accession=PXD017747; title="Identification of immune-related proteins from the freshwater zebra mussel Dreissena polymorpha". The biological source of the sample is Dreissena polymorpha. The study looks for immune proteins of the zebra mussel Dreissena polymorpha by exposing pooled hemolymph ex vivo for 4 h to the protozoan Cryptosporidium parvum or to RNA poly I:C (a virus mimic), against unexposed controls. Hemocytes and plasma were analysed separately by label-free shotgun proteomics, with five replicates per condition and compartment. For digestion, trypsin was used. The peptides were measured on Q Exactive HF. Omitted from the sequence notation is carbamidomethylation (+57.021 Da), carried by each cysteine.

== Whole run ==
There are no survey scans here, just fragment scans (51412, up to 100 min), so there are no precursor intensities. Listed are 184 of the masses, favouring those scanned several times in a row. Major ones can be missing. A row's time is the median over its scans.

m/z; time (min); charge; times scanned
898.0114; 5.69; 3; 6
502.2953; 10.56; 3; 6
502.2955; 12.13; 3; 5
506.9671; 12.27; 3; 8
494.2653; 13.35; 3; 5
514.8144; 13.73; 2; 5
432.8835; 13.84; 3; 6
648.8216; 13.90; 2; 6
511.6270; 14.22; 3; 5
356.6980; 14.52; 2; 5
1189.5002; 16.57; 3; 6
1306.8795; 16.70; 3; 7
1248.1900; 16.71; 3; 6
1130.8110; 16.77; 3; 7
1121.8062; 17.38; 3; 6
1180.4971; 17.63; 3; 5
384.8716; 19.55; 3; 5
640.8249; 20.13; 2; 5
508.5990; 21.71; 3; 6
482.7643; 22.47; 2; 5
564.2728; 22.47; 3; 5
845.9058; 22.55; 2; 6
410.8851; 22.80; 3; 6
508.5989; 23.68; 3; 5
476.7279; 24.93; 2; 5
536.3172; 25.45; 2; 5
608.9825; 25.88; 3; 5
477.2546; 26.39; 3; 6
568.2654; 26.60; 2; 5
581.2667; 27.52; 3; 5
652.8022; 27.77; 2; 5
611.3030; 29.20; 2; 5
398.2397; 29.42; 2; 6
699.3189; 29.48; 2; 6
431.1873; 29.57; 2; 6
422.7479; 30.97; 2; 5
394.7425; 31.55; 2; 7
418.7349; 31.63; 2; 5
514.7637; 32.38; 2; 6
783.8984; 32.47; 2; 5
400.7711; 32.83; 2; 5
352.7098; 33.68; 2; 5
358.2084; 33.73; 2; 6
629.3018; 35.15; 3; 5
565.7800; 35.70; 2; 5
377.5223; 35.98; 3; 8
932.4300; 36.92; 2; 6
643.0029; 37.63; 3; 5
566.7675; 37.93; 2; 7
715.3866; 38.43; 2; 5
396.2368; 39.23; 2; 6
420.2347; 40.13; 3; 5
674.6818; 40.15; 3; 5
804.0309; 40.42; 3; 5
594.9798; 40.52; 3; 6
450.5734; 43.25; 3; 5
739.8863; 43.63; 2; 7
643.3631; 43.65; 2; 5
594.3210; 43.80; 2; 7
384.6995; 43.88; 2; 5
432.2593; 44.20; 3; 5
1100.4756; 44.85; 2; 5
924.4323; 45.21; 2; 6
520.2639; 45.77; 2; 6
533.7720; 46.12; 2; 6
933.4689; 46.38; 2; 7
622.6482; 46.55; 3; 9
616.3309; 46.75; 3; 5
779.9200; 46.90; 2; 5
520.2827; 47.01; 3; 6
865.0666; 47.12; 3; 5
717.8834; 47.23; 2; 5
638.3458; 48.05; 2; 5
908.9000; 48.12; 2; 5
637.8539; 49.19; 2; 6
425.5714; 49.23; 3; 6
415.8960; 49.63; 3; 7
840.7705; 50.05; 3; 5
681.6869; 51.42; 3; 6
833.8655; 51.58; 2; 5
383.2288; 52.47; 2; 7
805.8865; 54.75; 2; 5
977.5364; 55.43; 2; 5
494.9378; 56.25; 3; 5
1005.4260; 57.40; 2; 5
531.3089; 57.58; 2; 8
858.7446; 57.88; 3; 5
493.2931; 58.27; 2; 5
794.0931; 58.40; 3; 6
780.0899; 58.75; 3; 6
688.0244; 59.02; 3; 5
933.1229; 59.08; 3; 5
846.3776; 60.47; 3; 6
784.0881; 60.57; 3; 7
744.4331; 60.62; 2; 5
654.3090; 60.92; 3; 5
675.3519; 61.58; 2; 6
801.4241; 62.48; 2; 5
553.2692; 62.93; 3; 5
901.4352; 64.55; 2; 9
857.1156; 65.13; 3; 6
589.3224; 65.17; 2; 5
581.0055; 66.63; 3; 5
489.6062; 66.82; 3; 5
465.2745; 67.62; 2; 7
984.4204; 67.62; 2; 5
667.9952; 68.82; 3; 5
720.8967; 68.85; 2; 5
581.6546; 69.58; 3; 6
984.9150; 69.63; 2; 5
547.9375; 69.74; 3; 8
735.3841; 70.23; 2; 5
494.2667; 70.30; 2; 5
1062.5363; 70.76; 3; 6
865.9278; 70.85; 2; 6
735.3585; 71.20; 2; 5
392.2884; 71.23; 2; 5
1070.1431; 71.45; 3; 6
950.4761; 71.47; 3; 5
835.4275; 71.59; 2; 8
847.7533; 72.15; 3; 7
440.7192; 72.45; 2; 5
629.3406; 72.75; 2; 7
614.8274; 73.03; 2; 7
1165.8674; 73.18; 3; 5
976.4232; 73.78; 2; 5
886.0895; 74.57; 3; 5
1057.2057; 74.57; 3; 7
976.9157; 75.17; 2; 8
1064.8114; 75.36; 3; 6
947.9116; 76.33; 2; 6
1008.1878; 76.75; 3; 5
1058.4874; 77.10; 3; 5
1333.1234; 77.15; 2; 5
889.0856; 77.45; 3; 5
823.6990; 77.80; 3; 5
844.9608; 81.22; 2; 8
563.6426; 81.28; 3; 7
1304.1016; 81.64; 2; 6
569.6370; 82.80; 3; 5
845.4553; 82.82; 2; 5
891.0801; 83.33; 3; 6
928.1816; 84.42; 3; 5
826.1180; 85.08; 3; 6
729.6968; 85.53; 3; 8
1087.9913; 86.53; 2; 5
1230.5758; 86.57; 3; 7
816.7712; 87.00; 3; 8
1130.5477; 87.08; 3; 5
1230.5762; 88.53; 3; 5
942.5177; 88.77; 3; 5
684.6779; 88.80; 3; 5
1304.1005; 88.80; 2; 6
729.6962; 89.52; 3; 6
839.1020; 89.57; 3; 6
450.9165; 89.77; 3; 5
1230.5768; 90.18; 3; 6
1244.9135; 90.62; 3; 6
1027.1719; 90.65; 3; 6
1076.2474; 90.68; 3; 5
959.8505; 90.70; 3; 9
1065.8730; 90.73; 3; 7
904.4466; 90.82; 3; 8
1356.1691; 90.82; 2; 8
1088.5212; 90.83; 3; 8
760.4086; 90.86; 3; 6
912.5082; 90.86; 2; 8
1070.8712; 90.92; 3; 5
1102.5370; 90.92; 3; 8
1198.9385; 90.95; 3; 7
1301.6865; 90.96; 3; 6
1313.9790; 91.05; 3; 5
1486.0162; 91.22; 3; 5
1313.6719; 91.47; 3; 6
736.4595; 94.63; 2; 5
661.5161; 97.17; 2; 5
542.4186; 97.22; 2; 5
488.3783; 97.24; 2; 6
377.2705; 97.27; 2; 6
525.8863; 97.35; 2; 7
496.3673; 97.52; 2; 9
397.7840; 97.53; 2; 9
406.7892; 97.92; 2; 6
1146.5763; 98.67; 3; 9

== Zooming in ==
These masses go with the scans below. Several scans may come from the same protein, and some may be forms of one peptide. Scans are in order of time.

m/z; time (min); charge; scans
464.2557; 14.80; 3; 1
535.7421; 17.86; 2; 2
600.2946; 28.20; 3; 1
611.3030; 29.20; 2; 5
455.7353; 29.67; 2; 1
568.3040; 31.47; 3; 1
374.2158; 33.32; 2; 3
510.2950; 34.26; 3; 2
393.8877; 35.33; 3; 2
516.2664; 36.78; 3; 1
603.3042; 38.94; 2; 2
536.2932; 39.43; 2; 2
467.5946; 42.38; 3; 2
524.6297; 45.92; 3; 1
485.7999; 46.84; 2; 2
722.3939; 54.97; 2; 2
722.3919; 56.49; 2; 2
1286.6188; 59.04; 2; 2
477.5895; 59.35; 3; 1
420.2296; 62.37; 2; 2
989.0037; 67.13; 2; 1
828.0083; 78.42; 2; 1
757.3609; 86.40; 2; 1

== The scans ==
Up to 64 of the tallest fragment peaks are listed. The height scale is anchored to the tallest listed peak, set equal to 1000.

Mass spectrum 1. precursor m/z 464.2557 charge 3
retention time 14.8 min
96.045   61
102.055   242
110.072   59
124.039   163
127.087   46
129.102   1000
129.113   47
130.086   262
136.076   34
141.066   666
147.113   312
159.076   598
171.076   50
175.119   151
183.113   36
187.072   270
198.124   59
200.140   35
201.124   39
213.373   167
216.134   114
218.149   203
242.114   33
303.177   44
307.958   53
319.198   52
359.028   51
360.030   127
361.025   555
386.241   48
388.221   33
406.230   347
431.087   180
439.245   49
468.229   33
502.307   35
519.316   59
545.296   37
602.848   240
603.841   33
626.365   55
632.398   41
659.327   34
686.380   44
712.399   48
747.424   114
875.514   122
Matches:
  GEGGSKKDLISTAK, probability 99%
Peaks accounted for: 102.055 is imm E, 129.102 is y1-H2O+, 130.086 is y1-NH3+, 147.113 is y1+, 159.076 is a2+, 187.072 is b2+, 200.140 is y2-H2O+, 201.124 is y2-NH3+, 218.149 is y2+, 319.198 is y3+, 388.221 is y4-H2O+, 406.230 is y4+, 502.307 is y9++, 519.316 is y5+, 602.848 is y12++, 632.398 is y6+, 747.424 is y7+, 875.514 is y8+

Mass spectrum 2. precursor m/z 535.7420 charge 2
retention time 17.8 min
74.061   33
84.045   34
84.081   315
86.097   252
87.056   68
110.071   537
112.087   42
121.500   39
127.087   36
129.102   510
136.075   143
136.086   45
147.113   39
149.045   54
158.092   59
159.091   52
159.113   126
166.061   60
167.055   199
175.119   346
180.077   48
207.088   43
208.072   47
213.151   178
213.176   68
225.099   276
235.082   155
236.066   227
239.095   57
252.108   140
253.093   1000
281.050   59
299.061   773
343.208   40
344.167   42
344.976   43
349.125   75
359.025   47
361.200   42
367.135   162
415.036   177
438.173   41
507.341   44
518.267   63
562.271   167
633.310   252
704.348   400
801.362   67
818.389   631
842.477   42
Matches:
  DHNAASNWR, probability 99%
Peaks accounted for: 87.056 is imm N, 110.071 is imm H, 112.087 is imm R-NH3, 158.092 is y1-NH3+, 159.091 is imm W, 175.119 is y1+, 225.099 is a2+, 235.082 is b2-H2O+, 252.108 is internal-HN, 253.093 is b2+, 349.125 is b3-H2O+, 361.200 is y2+, 367.135 is b3+, 438.173 is b4+, 562.271 is y4+, 633.310 is y5+, 704.348 is y6+, 801.362 is y7-NH3+, 818.389 is y7+

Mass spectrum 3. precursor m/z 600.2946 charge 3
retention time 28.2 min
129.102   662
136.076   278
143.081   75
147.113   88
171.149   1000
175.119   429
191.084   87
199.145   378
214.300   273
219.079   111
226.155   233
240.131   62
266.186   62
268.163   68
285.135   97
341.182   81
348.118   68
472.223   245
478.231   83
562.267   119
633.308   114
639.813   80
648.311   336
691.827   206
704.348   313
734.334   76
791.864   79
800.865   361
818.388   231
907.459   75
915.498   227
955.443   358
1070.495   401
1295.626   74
Against scan 2, this peptide measures about 728.39 Da heavier. Shared peaks include scan 2's y1+, y4+, y5+, y6+ and y7+.
Matches:
  VVSMSPKDHNAASNWR, probability 99%
Peaks accounted for: 143.081 is internal-AA, 171.149 is a2+, 175.119 is y1+, 191.084 is internal-SM-CO, 199.145 is b2+, 219.079 is internal-SM, 226.155 is internal-PK, 268.163 is b3-H2O+, 341.182 is internal-PKD, 478.231 is y8++, 562.267 is y4+, 633.308 is y5+, 639.813 is y11-NH3++, 648.311 is y11++, 691.827 is y12++, 704.348 is y6+, 791.864 is y14-H2O++, 800.865 is y14++, 818.388 is y7+, 955.443 is y8+, 1070.495 is y9+, 1295.626 is y11+

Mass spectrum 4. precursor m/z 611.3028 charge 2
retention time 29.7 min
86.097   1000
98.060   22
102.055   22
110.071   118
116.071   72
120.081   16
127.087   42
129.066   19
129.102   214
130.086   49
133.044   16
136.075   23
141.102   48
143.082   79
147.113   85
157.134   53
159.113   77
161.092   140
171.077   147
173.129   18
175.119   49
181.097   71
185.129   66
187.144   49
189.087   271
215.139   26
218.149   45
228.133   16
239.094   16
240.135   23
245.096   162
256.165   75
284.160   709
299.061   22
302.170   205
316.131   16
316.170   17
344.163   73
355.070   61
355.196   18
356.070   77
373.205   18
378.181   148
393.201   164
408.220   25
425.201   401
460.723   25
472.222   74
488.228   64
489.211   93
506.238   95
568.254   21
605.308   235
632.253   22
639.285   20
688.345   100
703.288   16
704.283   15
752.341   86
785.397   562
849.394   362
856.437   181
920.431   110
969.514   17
Matches:
  STIAPM(+15.99)VQCAK, probability 99%
Peaks accounted for: 86.097 is imm L/I, 129.102 is y1-H2O+, 130.086 is y1-NH3+, 133.044 is imm C(cam), 147.113 is y1+, 157.134 is internal-IA-CO, 161.092 is a2+, 171.077 is b2-H2O+, 185.129 is internal-IA, 187.144 is internal-TI-CO, 189.087 is b2+, 215.139 is internal-TI, 218.149 is y2+, 228.133 is internal-VQ, 245.096 is internal-PM(+15.99), 284.160 is b3-H2O+, 302.170 is b3+, 316.131 is internal-APM(+15.99), 344.163 is internal-PM(+15.99)V, 355.196 is b4-H2O+, 373.205 is b4+, 378.181 is y3+, 393.201 is y7-CH4SO++, 425.201 is y7++, 460.723 is y8++, 472.222 is internal-PM(+15.99)VQ, 488.228 is y4-H2O+, 489.211 is y4-NH3+, 506.238 is y4+, 605.308 is y5+, 632.253 is internal-PM(+15.99)VQC, 688.345 is y6-CH4SO+, 703.288 is internal-PM(+15.99)VQCA, 752.341 is y6+, 785.397 is y7-CH4SO+, 849.394 is y7+, 856.437 is y8-CH4SO+, 920.431 is y8+, 969.514 is y9-CH4SO+

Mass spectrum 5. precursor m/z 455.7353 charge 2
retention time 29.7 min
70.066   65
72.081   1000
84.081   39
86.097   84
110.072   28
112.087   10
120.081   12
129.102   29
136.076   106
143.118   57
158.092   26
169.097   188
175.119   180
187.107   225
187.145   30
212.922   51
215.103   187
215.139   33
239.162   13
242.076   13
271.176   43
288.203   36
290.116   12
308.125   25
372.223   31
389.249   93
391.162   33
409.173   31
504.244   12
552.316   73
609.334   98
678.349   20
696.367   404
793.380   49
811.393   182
Matches:
  VDSGYTIR, probability 99%
Peaks accounted for: 72.081 is imm V, 86.097 is imm L/I, 112.087 is imm R-NH3, 136.076 is imm Y, 158.092 is y1-NH3+, 175.119 is y1+, 187.107 is a2+, 187.145 is internal-TI-CO, 215.103 is b2+, 215.139 is internal-TI, 271.176 is y2-NH3+, 288.203 is y2+, 308.125 is internal-SGY, 372.223 is y3-NH3+, 389.249 is y3+, 409.173 is internal-SGYT, 552.316 is y4+, 609.334 is y5+, 696.367 is y6+, 793.380 is y7-H2O+, 811.393 is y7+

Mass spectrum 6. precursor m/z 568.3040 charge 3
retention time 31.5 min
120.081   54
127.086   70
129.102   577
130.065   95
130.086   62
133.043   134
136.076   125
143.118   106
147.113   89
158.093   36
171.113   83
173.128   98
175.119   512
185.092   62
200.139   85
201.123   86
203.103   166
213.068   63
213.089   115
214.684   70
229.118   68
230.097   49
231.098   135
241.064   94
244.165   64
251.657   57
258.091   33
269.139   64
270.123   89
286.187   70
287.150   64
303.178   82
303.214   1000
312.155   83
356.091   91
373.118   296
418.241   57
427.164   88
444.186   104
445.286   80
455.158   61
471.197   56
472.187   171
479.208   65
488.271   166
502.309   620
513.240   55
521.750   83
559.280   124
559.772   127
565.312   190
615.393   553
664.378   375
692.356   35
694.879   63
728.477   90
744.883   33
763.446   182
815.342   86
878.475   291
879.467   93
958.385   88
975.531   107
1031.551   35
Matches:
  QWSSKDNEIIGAAKR, probability 90%
Peaks accounted for: 158.093 is y1-NH3+, 175.119 is y1+, 251.657 is y5++, 286.187 is y2-NH3+, 287.150 is a2+, 303.214 is y2+, 445.286 is y4+, 471.197 is b4-H2O+, 472.187 is b4-NH3+, 479.208 is b8-H2O++, 502.309 is y5+, 615.393 is y6+, 694.879 is y13++, 728.477 is y7+, 958.385 is b8-NH3+

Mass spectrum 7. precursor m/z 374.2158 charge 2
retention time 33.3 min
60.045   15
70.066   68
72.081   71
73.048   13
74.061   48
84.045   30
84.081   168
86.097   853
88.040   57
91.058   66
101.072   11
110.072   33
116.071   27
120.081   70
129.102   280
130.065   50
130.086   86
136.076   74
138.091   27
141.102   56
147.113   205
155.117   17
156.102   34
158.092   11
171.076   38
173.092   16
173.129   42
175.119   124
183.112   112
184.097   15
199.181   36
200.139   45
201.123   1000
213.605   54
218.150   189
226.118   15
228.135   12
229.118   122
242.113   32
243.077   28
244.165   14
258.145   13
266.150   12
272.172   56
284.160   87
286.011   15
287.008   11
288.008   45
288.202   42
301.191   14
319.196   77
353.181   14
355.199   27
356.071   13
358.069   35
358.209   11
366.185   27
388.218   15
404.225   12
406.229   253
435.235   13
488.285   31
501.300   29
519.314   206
Compared with scan 1, this peptide measures about 643.33 Da lighter. The peaks in common include scan 1's y1+, y2+, y3+, y4+ and y5+.
Matches:
  DLISTAK, probability 85%
Peaks accounted for: 60.045 is imm S, 74.061 is imm T, 84.081 is imm K-NH3, 86.097 is imm L/I, 88.040 is a1+, 129.102 is y1-H2O+, 130.086 is y1-NH3+, 147.113 is y1+, 173.092 is internal-TA, 200.139 is y2-H2O+, 201.123 is a2+, 218.150 is y2+, 229.118 is b2+, 301.191 is y3-H2O+, 319.196 is y3+, 388.218 is y4-H2O+, 406.229 is y4+, 501.300 is y5-H2O+, 519.314 is y5+

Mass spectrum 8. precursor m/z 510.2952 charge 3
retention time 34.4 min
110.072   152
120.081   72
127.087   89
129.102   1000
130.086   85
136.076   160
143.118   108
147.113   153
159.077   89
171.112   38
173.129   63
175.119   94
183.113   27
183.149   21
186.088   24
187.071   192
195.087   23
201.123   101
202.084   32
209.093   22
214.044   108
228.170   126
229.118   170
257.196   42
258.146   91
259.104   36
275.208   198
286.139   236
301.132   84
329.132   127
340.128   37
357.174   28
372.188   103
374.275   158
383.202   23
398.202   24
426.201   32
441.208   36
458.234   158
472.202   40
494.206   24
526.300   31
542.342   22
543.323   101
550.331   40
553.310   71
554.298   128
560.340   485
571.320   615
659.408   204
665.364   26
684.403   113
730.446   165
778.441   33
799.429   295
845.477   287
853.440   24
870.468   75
Matches:
  KANSGLIDAVGEVKK, probability 99%
Peaks accounted for: 129.102 is y1-H2O+, 130.086 is y1-NH3+, 143.118 is internal-GL-CO, 147.113 is y1+, 159.077 is internal-DA-CO, 171.112 is internal-GL, 183.113 is b2-NH3+, 186.088 is internal-AN, 187.071 is internal-DA, 201.123 is internal-ID-CO, 202.084 is internal-NS, 228.170 is internal-VK, 229.118 is internal-ID, 257.196 is y2-H2O+, 258.146 is internal-SGL, 259.104 is internal-NSG, 275.208 is y2+, 286.139 is internal-DAV, 357.174 is internal-AVGE, 372.188 is internal-NSGL, 374.275 is y3+, 383.202 is b4-H2O+, 441.208 is b5-NH3+, 458.234 is b5+, 543.323 is a6+, 553.310 is b6-H2O+, 554.298 is b6-NH3+, 560.340 is y5+, 571.320 is b6+, 659.408 is y6+, 684.403 is b7+, 730.446 is y7+, 799.429 is b8+, 845.477 is y8+, 853.440 is b9-NH3+, 870.468 is b9+

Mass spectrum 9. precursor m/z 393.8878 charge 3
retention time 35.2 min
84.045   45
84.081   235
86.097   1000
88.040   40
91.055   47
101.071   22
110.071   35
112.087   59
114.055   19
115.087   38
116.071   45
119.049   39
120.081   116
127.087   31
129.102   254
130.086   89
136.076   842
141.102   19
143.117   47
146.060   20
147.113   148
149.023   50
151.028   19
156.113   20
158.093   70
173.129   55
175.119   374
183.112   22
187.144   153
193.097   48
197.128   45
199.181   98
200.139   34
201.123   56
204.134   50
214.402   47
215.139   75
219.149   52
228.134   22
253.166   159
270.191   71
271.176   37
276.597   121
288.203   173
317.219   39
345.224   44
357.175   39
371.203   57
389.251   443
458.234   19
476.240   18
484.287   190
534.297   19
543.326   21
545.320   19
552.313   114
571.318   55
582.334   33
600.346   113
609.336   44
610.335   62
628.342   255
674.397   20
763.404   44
Compared with scan 5, the neutral mass is about 269.19 Da heavier. The peaks in common include scan 5's y1+, y2+, y3+, y4+ and y5+. Moved by the same mass: that scan's b2+ to 484.287 (b4+ here).
Matches:
  IRVDSGYTIR, probability 99%
Peaks accounted for: 86.097 is imm L/I, 88.040 is imm D, 112.087 is imm R-NH3, 127.087 is b2-NH3++, 136.076 is imm Y, 158.093 is y1-NH3+, 175.119 is y1+, 187.144 is internal-TI-CO, 197.128 is internal-TI-H2O, 215.139 is internal-TI, 253.166 is b2-NH3+, 270.191 is b2+, 271.176 is y2-NH3+, 288.203 is y2+, 371.203 is internal-RVD, 389.251 is y3+, 458.234 is internal-RVDS, 484.287 is b4+, 543.326 is a5+, 552.313 is y4+, 571.318 is b5+, 600.346 is a6+, 609.336 is y5+, 610.335 is b6-H2O+, 628.342 is b6+

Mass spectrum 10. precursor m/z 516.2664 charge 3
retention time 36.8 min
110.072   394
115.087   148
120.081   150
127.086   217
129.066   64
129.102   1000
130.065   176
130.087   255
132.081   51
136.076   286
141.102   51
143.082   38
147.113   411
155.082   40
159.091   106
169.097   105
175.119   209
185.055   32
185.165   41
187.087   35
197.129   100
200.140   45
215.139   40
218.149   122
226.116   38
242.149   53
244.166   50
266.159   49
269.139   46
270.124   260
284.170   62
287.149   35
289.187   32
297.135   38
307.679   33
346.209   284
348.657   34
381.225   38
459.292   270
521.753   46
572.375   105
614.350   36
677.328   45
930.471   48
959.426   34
Matches:
  QWSSKDNEIIGAAK, probability 99%
Peaks accounted for: 129.102 is y1-H2O+, 130.087 is y1-NH3+, 147.113 is y1+, 159.091 is imm W, 200.140 is y2-H2O+, 218.149 is y2+, 242.149 is internal-IGA, 287.149 is a2+, 289.187 is y3+, 297.135 is b2-H2O+, 346.209 is y4+, 459.292 is y5+, 572.375 is y6+

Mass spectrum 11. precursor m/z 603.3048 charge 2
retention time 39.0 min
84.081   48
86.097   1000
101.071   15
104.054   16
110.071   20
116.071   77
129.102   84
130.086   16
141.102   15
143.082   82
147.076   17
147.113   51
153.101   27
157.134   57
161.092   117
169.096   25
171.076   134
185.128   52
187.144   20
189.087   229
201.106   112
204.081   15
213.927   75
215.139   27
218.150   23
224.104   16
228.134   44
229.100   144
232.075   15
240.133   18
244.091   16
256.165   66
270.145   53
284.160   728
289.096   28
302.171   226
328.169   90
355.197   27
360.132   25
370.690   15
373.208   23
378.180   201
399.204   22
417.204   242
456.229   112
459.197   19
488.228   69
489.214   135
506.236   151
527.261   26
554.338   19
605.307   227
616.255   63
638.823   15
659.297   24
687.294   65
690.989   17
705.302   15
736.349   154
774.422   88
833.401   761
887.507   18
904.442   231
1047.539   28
Against scan 4, this peptide measures about 16.00 Da lighter. Recurring here: that scan's b2+, b3+, b4+, y1+, y2+, y3+, y4+ and y5+. Moved by the same mass, divided by the ion's charge: that scan's y6+ to 736.349, y7+ to 833.401, y7++ to 417.204, y8+ to 904.442.
Matches:
  STIAPMVQCAK, probability 99%
Peaks accounted for: 84.081 is imm K-NH3, 86.097 is imm L/I, 101.071 is imm Q, 104.054 is imm M, 129.102 is y1-H2O+, 130.086 is y1-NH3+, 141.102 is internal-AP-CO, 147.113 is y1+, 157.134 is internal-IA-CO, 161.092 is a2+, 169.096 is internal-AP, 171.076 is b2-H2O+, 185.128 is internal-IA, 187.144 is internal-TI-CO, 189.087 is b2+, 201.106 is internal-PM-CO, 204.081 is internal-CA-CO, 215.139 is internal-TI, 218.150 is y2+, 228.134 is internal-VQ, 229.100 is internal-PM, 232.075 is internal-CA, 284.160 is b3-H2O+, 289.096 is internal-QC, 302.171 is b3+, 328.169 is internal-PMV, 355.197 is b4-H2O+, 360.132 is internal-QCA, 373.208 is b4+, 378.180 is y3+, 399.204 is internal-APMV, 417.204 is y7++, 456.229 is internal-PMVQ, 488.228 is y4-H2O+, 489.214 is y4-NH3+, 506.236 is y4+, 605.307 is y5+, 616.255 is internal-PMVQC, 687.294 is internal-PMVQCA, 736.349 is y6+, 833.401 is y7+, 904.442 is y8+

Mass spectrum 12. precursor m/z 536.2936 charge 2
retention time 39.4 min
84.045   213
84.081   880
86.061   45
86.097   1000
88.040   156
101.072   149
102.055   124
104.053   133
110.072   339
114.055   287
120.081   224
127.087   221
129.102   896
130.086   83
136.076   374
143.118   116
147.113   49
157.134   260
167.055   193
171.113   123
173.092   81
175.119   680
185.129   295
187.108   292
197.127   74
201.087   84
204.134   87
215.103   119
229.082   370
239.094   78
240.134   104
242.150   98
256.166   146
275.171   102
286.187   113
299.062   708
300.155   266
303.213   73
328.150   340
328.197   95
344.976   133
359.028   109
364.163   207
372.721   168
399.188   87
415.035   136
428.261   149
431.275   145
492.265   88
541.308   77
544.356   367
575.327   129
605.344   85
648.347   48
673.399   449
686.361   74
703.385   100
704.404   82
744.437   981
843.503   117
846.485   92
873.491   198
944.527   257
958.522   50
Matches:
  (+42.01)-ADVAELQKR, probability 99%
Peaks accounted for: 84.045 is imm E-H2O, 84.081 is imm K-NH3, 86.061 is a1+, 86.097 is imm L/I, 88.040 is imm D, 101.072 is imm Q, 102.055 is imm E, 114.055 is b1+, 175.119 is y1+, 201.087 is a2+, 229.082 is b2+, 286.187 is y2-NH3+, 300.155 is a3+, 303.213 is y2+, 328.150 is b3+, 328.197 is y5-H2O++, 372.721 is y6++, 399.188 is b4+, 431.275 is y3+, 544.356 is y4+, 673.399 is y5+, 744.437 is y6+, 843.503 is y7+, 958.522 is y8+

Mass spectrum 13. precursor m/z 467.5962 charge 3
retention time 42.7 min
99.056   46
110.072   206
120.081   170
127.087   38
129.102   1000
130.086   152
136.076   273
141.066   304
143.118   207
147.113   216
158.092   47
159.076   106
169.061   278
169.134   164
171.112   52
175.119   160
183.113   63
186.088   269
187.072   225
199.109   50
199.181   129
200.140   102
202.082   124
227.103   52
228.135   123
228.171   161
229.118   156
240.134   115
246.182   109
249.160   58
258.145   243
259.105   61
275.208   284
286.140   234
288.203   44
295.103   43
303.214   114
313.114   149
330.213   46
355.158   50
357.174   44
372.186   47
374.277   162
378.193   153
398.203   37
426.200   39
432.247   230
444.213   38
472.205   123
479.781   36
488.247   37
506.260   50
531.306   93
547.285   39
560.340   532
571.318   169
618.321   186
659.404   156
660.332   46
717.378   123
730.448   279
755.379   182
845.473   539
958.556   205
Compared with scan 8, this peptide measures about 128.10 Da lighter. The peaks in common include scan 8's y1+, y2+, y3+, y5+, y6+, y7+ and y8+.
Matches:
  ANSGLIDAVGEVKK, probability 99%
Peaks accounted for: 129.102 is y1-H2O+, 130.086 is y1-NH3+, 147.113 is y1+, 158.092 is a2+, 169.061 is b2-NH3+, 186.088 is b2+, 228.135 is internal-AVG, 240.134 is internal-SGL-H2O, 258.145 is internal-SGL, 259.105 is internal-NSG, 275.208 is y2+, 286.140 is internal-DAV, 313.114 is b4-NH3+, 357.174 is internal-AVGE, 372.186 is internal-NSGL, 374.277 is y3+, 426.200 is b5-NH3+, 479.781 is y9++, 560.340 is y5+, 659.404 is y6+, 730.448 is y7+, 845.473 is y8+, 958.556 is y9+

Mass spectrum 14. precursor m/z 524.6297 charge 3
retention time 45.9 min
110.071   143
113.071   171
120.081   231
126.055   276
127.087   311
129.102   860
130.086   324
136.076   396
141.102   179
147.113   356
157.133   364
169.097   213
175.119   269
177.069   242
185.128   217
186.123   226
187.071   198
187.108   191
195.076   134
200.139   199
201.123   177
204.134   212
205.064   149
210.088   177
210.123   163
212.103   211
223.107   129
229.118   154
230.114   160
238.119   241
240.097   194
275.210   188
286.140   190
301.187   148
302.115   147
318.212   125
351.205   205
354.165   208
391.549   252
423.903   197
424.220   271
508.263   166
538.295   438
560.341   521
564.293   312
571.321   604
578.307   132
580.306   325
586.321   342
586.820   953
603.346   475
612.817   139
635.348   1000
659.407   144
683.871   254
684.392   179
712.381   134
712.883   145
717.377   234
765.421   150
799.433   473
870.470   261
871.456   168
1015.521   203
Against scan 8, the neutral mass is about 43.00 Da heavier. The peaks in common include scan 8's b6+, b8+, b9+ and y1+. Shifted by that mass: that scan's y2+ to 318.212, y5+ to 603.346.
Matches:
  KANSGLIDAVGEVK(+43.01)K, probability 90%
Peaks accounted for: 129.102 is y1-H2O+, 130.086 is y1-NH3+, 147.113 is y1+, 200.139 is b2+, 286.140 is internal-DAV, 301.187 is y2-NH3+, 318.212 is y2+, 571.321 is b6+, 578.307 is b12++, 586.321 is y5-NH3+, 603.346 is y5+, 799.433 is b8+, 870.470 is b9+, 871.456 is y8-NH3+

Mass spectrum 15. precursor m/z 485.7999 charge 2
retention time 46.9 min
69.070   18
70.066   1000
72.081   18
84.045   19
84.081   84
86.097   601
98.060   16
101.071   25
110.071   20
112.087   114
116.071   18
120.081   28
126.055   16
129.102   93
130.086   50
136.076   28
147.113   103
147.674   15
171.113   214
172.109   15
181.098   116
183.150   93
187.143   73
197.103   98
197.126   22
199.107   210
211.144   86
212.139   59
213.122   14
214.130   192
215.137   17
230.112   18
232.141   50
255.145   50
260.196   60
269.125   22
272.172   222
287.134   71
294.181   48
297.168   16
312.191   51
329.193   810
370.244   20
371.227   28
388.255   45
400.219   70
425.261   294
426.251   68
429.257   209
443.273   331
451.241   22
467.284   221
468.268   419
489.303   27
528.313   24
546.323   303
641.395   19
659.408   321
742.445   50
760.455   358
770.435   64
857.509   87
Matches:
  IPTIGTQLK, probability 99%
Peaks accounted for: 70.066 is imm P, 84.045 is imm Q-NH3, 84.081 is imm K-NH3, 86.097 is imm L/I, 101.071 is imm Q, 129.102 is y1-H2O+, 130.086 is y1-NH3+, 147.113 is y1+, 171.113 is internal-IG, 181.098 is internal-PT-H2O, 183.150 is a2+, 187.143 is internal-TI-CO, 199.107 is internal-PT, 211.144 is b2+, 215.137 is internal-TI, 230.112 is internal-TQ, 260.196 is y2+, 269.125 is internal-GTQ-H2O, 287.134 is internal-GTQ, 294.181 is b3-H2O+, 312.191 is b3+, 370.244 is y3-H2O+, 371.227 is y3-NH3+, 388.255 is y3+, 400.219 is internal-IGTQ, 429.257 is y8++, 489.303 is y4+, 528.313 is y5-H2O+, 546.323 is y5+, 641.395 is y6-H2O+, 659.408 is y6+, 742.445 is y7-H2O+, 760.455 is y7+, 857.509 is y8+

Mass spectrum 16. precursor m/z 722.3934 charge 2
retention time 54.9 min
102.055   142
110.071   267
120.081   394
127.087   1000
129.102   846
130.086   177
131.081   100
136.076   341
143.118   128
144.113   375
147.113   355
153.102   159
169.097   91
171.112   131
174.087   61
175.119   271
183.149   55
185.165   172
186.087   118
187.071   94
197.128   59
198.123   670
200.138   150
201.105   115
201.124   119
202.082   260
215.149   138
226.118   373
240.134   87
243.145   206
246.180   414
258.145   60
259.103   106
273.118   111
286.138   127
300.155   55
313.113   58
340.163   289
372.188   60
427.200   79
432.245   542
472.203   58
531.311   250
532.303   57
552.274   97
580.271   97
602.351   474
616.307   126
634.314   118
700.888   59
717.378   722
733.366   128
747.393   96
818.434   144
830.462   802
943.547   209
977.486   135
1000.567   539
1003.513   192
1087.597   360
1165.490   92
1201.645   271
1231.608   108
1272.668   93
Matches:
  K(+43.01)ANSGLIDAVGEVK, probability 85%
Peaks accounted for: 102.055 is imm E, 129.102 is y1-H2O+, 130.086 is y1-NH3+, 143.118 is internal-GL-CO, 144.113 is a1+, 147.113 is y1+, 171.112 is internal-GL, 174.087 is internal-NS-CO, 186.087 is internal-AN, 187.071 is internal-DA, 202.082 is internal-NS, 215.149 is a2+, 226.118 is b2-NH3+, 240.134 is internal-SGL-H2O, 243.145 is b2+, 246.180 is y2+, 258.145 is internal-SGL, 259.103 is internal-NSG, 273.118 is internal-ANS, 286.138 is internal-DAV, 300.155 is internal-IDA, 340.163 is b3-NH3+, 372.188 is internal-NSGL, 432.245 is y4+, 531.311 is y5+, 602.351 is y6+, 717.378 is y7+, 830.462 is y8+, 943.547 is y9+, 1000.567 is y10+, 1087.597 is y11+, 1201.645 is y12+, 1272.668 is y13+

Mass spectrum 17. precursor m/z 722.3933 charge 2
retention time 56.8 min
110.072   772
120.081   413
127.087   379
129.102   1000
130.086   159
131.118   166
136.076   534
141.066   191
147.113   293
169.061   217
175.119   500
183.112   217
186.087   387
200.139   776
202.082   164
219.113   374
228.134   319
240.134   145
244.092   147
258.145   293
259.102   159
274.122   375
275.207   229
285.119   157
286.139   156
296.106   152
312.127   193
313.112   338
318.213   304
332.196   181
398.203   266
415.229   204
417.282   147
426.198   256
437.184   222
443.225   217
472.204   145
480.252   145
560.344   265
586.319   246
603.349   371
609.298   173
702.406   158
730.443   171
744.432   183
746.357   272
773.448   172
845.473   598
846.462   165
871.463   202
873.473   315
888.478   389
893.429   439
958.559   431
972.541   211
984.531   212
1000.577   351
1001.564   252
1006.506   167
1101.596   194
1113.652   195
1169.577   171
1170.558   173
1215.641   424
Against scan 13, the neutral mass is about 43.01 Da heavier. Shared peaks include scan 13's b2+ and y1+. Moved by the same mass: scan 13's y2+ to 318.213, y3+ to 417.282, y5+ to 603.349, y7+ to 773.448, y8+ to 888.478.
Matches:
  ANSGLIDAVGEVK(+43.01)K, probability 90%
Peaks accounted for: 129.102 is y1-H2O+, 130.086 is y1-NH3+, 147.113 is y1+, 169.061 is b2-NH3+, 186.087 is b2+, 228.134 is internal-AVG, 240.134 is internal-SGL-H2O, 258.145 is internal-SGL, 259.102 is internal-NSG, 286.139 is internal-DAV, 312.127 is b4-H2O+, 313.112 is b4-NH3+, 318.213 is y2+, 415.229 is a5+, 417.282 is y3+, 426.198 is b5-NH3+, 443.225 is b5+, 586.319 is y5-NH3+, 603.349 is y5+, 773.448 is y7+, 888.478 is y8+, 984.531 is y9-NH3+, 1001.564 is y9+

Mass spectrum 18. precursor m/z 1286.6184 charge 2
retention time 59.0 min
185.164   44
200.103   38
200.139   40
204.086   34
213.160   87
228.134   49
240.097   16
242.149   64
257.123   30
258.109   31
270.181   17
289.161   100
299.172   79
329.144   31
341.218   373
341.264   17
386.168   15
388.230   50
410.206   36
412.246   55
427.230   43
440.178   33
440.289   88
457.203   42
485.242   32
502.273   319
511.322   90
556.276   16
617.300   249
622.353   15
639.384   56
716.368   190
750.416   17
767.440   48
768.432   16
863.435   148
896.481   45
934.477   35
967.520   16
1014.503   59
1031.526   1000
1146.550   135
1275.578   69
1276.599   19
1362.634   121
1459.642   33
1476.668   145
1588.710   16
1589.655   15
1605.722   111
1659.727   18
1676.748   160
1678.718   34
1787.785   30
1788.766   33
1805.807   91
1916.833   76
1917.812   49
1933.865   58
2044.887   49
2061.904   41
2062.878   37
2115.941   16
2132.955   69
Matches:
  VLQVAQQEAENSEDPAFVDNVNR, probability 99%
Peaks accounted for: 185.164 is a2+, 200.103 is internal-AQ, 200.139 is internal-QV-CO, 213.160 is b2+, 228.134 is internal-QV, 240.097 is internal-QE-H2O, 242.149 is internal-LQ, 257.123 is internal-QQ, 258.109 is internal-QE, 289.161 is y2+, 299.172 is internal-QVA, 329.144 is internal-QEA, 341.218 is b3+, 386.168 is internal-QQE, 388.230 is y3+, 427.230 is internal-QVAQ, 440.289 is b4+, 457.203 is internal-AQQE, 485.242 is y4-NH3+, 502.273 is y4+, 511.322 is b5+, 617.300 is y5+, 622.353 is b6-NH3+, 639.384 is b6+, 716.368 is y6+, 750.416 is b7-NH3+, 767.440 is b7+, 863.435 is y7+, 896.481 is b8+, 934.477 is y8+, 967.520 is b9+, 1014.503 is y9-NH3+, 1031.526 is y9+, 1146.550 is y10+, 1275.578 is y11+, 1362.634 is y12+, 1459.642 is y13-NH3+, 1476.668 is y13+, 1588.710 is y14-NH3+, 1605.722 is y14+, 1659.727 is y15-NH3+, 1676.748 is y15+, 1787.785 is y16-H2O+, 1788.766 is y16-NH3+, 1805.807 is y16+, 1916.833 is y17-NH3+, 1933.865 is y17+, 2044.887 is y18-NH3+, 2061.904 is y18+, 2115.941 is y19-NH3+, 2132.955 is y19+

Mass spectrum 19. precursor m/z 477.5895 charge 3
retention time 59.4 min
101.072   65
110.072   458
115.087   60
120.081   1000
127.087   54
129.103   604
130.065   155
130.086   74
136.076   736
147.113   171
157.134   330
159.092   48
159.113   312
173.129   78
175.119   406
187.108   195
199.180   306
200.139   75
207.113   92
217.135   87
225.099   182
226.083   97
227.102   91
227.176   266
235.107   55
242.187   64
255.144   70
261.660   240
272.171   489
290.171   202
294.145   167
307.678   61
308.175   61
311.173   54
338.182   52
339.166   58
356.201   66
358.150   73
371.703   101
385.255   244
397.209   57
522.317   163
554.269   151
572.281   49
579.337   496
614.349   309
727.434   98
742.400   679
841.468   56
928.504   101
Matches:
  QNLFSVYGHIPR, probability 99%
Peaks accounted for: 101.072 is a1+, 110.072 is imm H, 120.081 is imm F, 136.076 is imm Y, 159.113 is internal-SV-CO, 175.119 is y1+, 187.108 is internal-SV, 207.113 is internal-FS-CO, 225.099 is b2-H2O+, 226.083 is b2-NH3+, 235.107 is internal-FS, 255.144 is y2-NH3+, 261.660 is y4++, 272.171 is y2+, 290.171 is y5++, 338.182 is b3-H2O+, 339.166 is b3-NH3+, 358.150 is internal-YGH, 371.703 is y6++, 385.255 is y3+, 522.317 is y4+, 572.281 is b5-H2O+, 579.337 is y5+, 742.400 is y6+, 841.468 is y7+, 928.504 is y8+

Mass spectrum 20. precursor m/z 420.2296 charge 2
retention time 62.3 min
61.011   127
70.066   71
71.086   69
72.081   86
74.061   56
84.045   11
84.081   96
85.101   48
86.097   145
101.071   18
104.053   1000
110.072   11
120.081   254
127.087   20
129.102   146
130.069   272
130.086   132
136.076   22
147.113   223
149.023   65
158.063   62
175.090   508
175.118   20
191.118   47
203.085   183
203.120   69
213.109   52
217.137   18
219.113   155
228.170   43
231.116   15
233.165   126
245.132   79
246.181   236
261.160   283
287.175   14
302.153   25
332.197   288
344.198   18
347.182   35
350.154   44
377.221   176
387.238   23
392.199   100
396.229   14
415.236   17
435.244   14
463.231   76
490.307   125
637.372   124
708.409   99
Matches:
  MAFLMVK, probability 99%
Peaks accounted for: 72.081 is imm V, 84.081 is imm K-NH3, 86.097 is imm L/I, 104.053 is imm M, 120.081 is imm F, 129.102 is y1-H2O+, 130.086 is y1-NH3+, 147.113 is y1+, 175.090 is a2+, 191.118 is internal-AF-CO, 203.085 is b2+, 203.120 is internal-MV-CO, 217.137 is internal-LM-CO, 219.113 is internal-AF, 228.170 is y2-H2O+, 231.116 is internal-MV, 233.165 is internal-FL-CO, 245.132 is internal-LM, 246.181 is y2+, 261.160 is internal-FL, 332.197 is internal-AFL, 344.198 is internal-LMV, 350.154 is b3+, 377.221 is y3+, 392.199 is internal-FLM, 435.244 is a4+, 463.231 is b4+, 490.307 is y4+, 637.372 is y5+, 708.409 is y6+

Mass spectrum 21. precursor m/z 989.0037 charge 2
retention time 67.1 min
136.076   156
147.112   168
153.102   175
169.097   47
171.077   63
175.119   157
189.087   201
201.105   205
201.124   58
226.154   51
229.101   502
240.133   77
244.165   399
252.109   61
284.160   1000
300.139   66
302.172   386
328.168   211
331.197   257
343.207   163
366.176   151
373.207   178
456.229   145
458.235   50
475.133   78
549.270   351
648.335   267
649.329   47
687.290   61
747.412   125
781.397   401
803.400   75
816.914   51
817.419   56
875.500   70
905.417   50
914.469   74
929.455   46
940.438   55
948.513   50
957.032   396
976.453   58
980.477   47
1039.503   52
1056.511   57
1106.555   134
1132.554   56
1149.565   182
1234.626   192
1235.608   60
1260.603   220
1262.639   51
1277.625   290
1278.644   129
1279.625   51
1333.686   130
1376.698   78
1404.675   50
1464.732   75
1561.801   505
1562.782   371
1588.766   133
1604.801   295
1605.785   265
Matches: no confident match

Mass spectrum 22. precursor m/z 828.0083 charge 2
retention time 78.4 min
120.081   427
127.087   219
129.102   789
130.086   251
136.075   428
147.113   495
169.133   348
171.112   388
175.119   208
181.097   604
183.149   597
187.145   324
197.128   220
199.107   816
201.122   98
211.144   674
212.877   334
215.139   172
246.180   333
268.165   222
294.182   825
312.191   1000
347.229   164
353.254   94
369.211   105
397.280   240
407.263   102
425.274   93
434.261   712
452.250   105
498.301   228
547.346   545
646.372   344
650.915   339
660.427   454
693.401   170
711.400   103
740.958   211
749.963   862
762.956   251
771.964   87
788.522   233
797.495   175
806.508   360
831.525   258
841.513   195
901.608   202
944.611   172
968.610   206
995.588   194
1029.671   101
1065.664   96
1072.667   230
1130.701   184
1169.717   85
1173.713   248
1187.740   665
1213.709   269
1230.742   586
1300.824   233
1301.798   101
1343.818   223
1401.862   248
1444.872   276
Compared with scan 15, the neutral mass is about 684.42 Da heavier. Recurring here: scan 15's b2+, b3+ and y1+. Moved by the same mass: that scan's y2+ to 944.611 (y8+ here), y3+ to 1072.667 (y9+ here), y4+ to 1173.713 (y10+ here), y5+ to 1230.742 (y11+ here), y6+ to 1343.818 (y12+ here).
Matches:
  IPTIGTQLK(+43.01)ILSTVK, probability 90%
Peaks accounted for: 129.102 is y1-H2O+, 130.086 is y1-NH3+, 147.113 is y1+, 171.112 is internal-IG, 181.097 is internal-PT-H2O, 183.149 is a2+, 187.145 is internal-TI-CO, 197.128 is internal-TI-H2O, 199.107 is internal-PT, 201.122 is internal-LS, 211.144 is b2+, 215.139 is internal-TI, 246.180 is y2+, 294.182 is b3-H2O+, 312.191 is b3+, 347.229 is y3+, 369.211 is internal-PTIG, 397.280 is a4+, 407.263 is b4-H2O+, 425.274 is b4+, 434.261 is y4+, 498.301 is b9++, 547.346 is y5+, 660.427 is y6+, 693.401 is b7-H2O+, 711.400 is b7+, 762.956 is y14-NH3++, 831.525 is y7+, 944.611 is y8+, 995.588 is b9+, 1072.667 is y9+, 1173.713 is y10+, 1213.709 is y11-NH3+, 1230.742 is y11+, 1343.818 is y12+, 1444.872 is y13+

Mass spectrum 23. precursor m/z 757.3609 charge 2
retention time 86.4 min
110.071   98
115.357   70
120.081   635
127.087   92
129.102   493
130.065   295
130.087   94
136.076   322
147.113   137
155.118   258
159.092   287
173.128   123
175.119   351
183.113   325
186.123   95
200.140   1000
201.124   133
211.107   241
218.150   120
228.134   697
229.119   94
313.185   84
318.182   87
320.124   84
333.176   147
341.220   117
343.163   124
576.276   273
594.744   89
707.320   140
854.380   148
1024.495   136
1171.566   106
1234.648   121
Matches:
  NLDFGLFMGWDAK, probability 99%
Peaks accounted for: 120.081 is imm F, 129.102 is y1-H2O+, 130.087 is y1-NH3+, 147.113 is y1+, 159.092 is imm W, 200.140 is a2+, 201.124 is y2-NH3+, 211.107 is b2-NH3+, 218.150 is y2+, 228.134 is b2+, 229.119 is internal-LD, 318.182 is internal-FGL, 320.124 is internal-DFG, 333.176 is y3+, 343.163 is b3+, 576.276 is y5+, 707.320 is y6+, 854.380 is y7+, 1024.495 is y9+, 1171.566 is y10+

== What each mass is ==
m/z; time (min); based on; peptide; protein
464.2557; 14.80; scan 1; GEGGSKKDLISTAK; Vinculin (A0A9D4N7T8)
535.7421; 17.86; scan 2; DHNAASNWR; Vinculin (A0A9D4N7T8)
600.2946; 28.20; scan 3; VVSMSPKDHNAASNWR; Vinculin (A0A9D4N7T8)
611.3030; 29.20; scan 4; STIAPM(+15.99)VQCAK; Vinculin (A0A9D4N7T8)
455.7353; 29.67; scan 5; VDSGYTIR; Vinculin (A0A9D4N7T8)
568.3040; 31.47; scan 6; QWSSKDNEIIGAAKR; Vinculin (A0A9D4N7T8)
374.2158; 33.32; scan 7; DLISTAK; Vinculin (A0A9D4N7T8)
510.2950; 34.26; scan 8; KANSGLIDAVGEVKK; Vinculin (A0A9D4N7T8)
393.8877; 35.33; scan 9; IRVDSGYTIR; Vinculin (A0A9D4N7T8)
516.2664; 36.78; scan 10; QWSSKDNEIIGAAK; Vinculin (A0A9D4N7T8)
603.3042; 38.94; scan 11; STIAPMVQCAK; Vinculin (A0A9D4N7T8)
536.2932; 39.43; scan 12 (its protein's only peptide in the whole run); (+42.01)-ADVAELQKR; Ubiquitin-like modifier-activating enzyme 5 (A0A9D4DKB6) (rests on one peptide)
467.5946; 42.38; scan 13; ANSGLIDAVGEVKK; Vinculin (A0A9D4N7T8)
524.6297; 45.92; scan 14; KANSGLIDAVGEVK(+43.01)K; Vinculin (A0A9D4N7T8)
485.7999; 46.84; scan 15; IPTIGTQLK; Vinculin (A0A9D4N7T8)
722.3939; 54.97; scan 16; K(+43.01)ANSGLIDAVGEVK; Vinculin (A0A9D4N7T8)
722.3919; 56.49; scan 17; ANSGLIDAVGEVK(+43.01)K; Vinculin (A0A9D4N7T8)
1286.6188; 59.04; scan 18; VLQVAQQEAENSEDPAFVDNVNR; Vinculin (A0A9D4N7T8)
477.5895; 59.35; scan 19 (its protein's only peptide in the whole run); QNLFSVYGHIPR; Dedicator of cytokinesis protein 9 (A0A9D4JDN0) (rests on one peptide)
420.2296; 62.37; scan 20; MAFLMVK; Vinculin (A0A9D4N7T8)
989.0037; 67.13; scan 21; no label; -
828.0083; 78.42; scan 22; IPTIGTQLK(+43.01)ILSTVK; Vinculin (A0A9D4N7T8)
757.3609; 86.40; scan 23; NLDFGLFMGWDAK; Acid ceramidase (A0A9D4K9A5)

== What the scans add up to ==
- Scans 1, 2, 3, 4, 5, 6, 7, 8, 9, 10, 11, 13, 14, 15, 16, 17, 18, 20 and 22: 16 peptides of Vinculin (DPMN_012852, A0A9D4N7T8). These scans cover residues 637-659, 666-707, 856-877, 884-897, 933-947 and 991-1000 of its 1009 residues.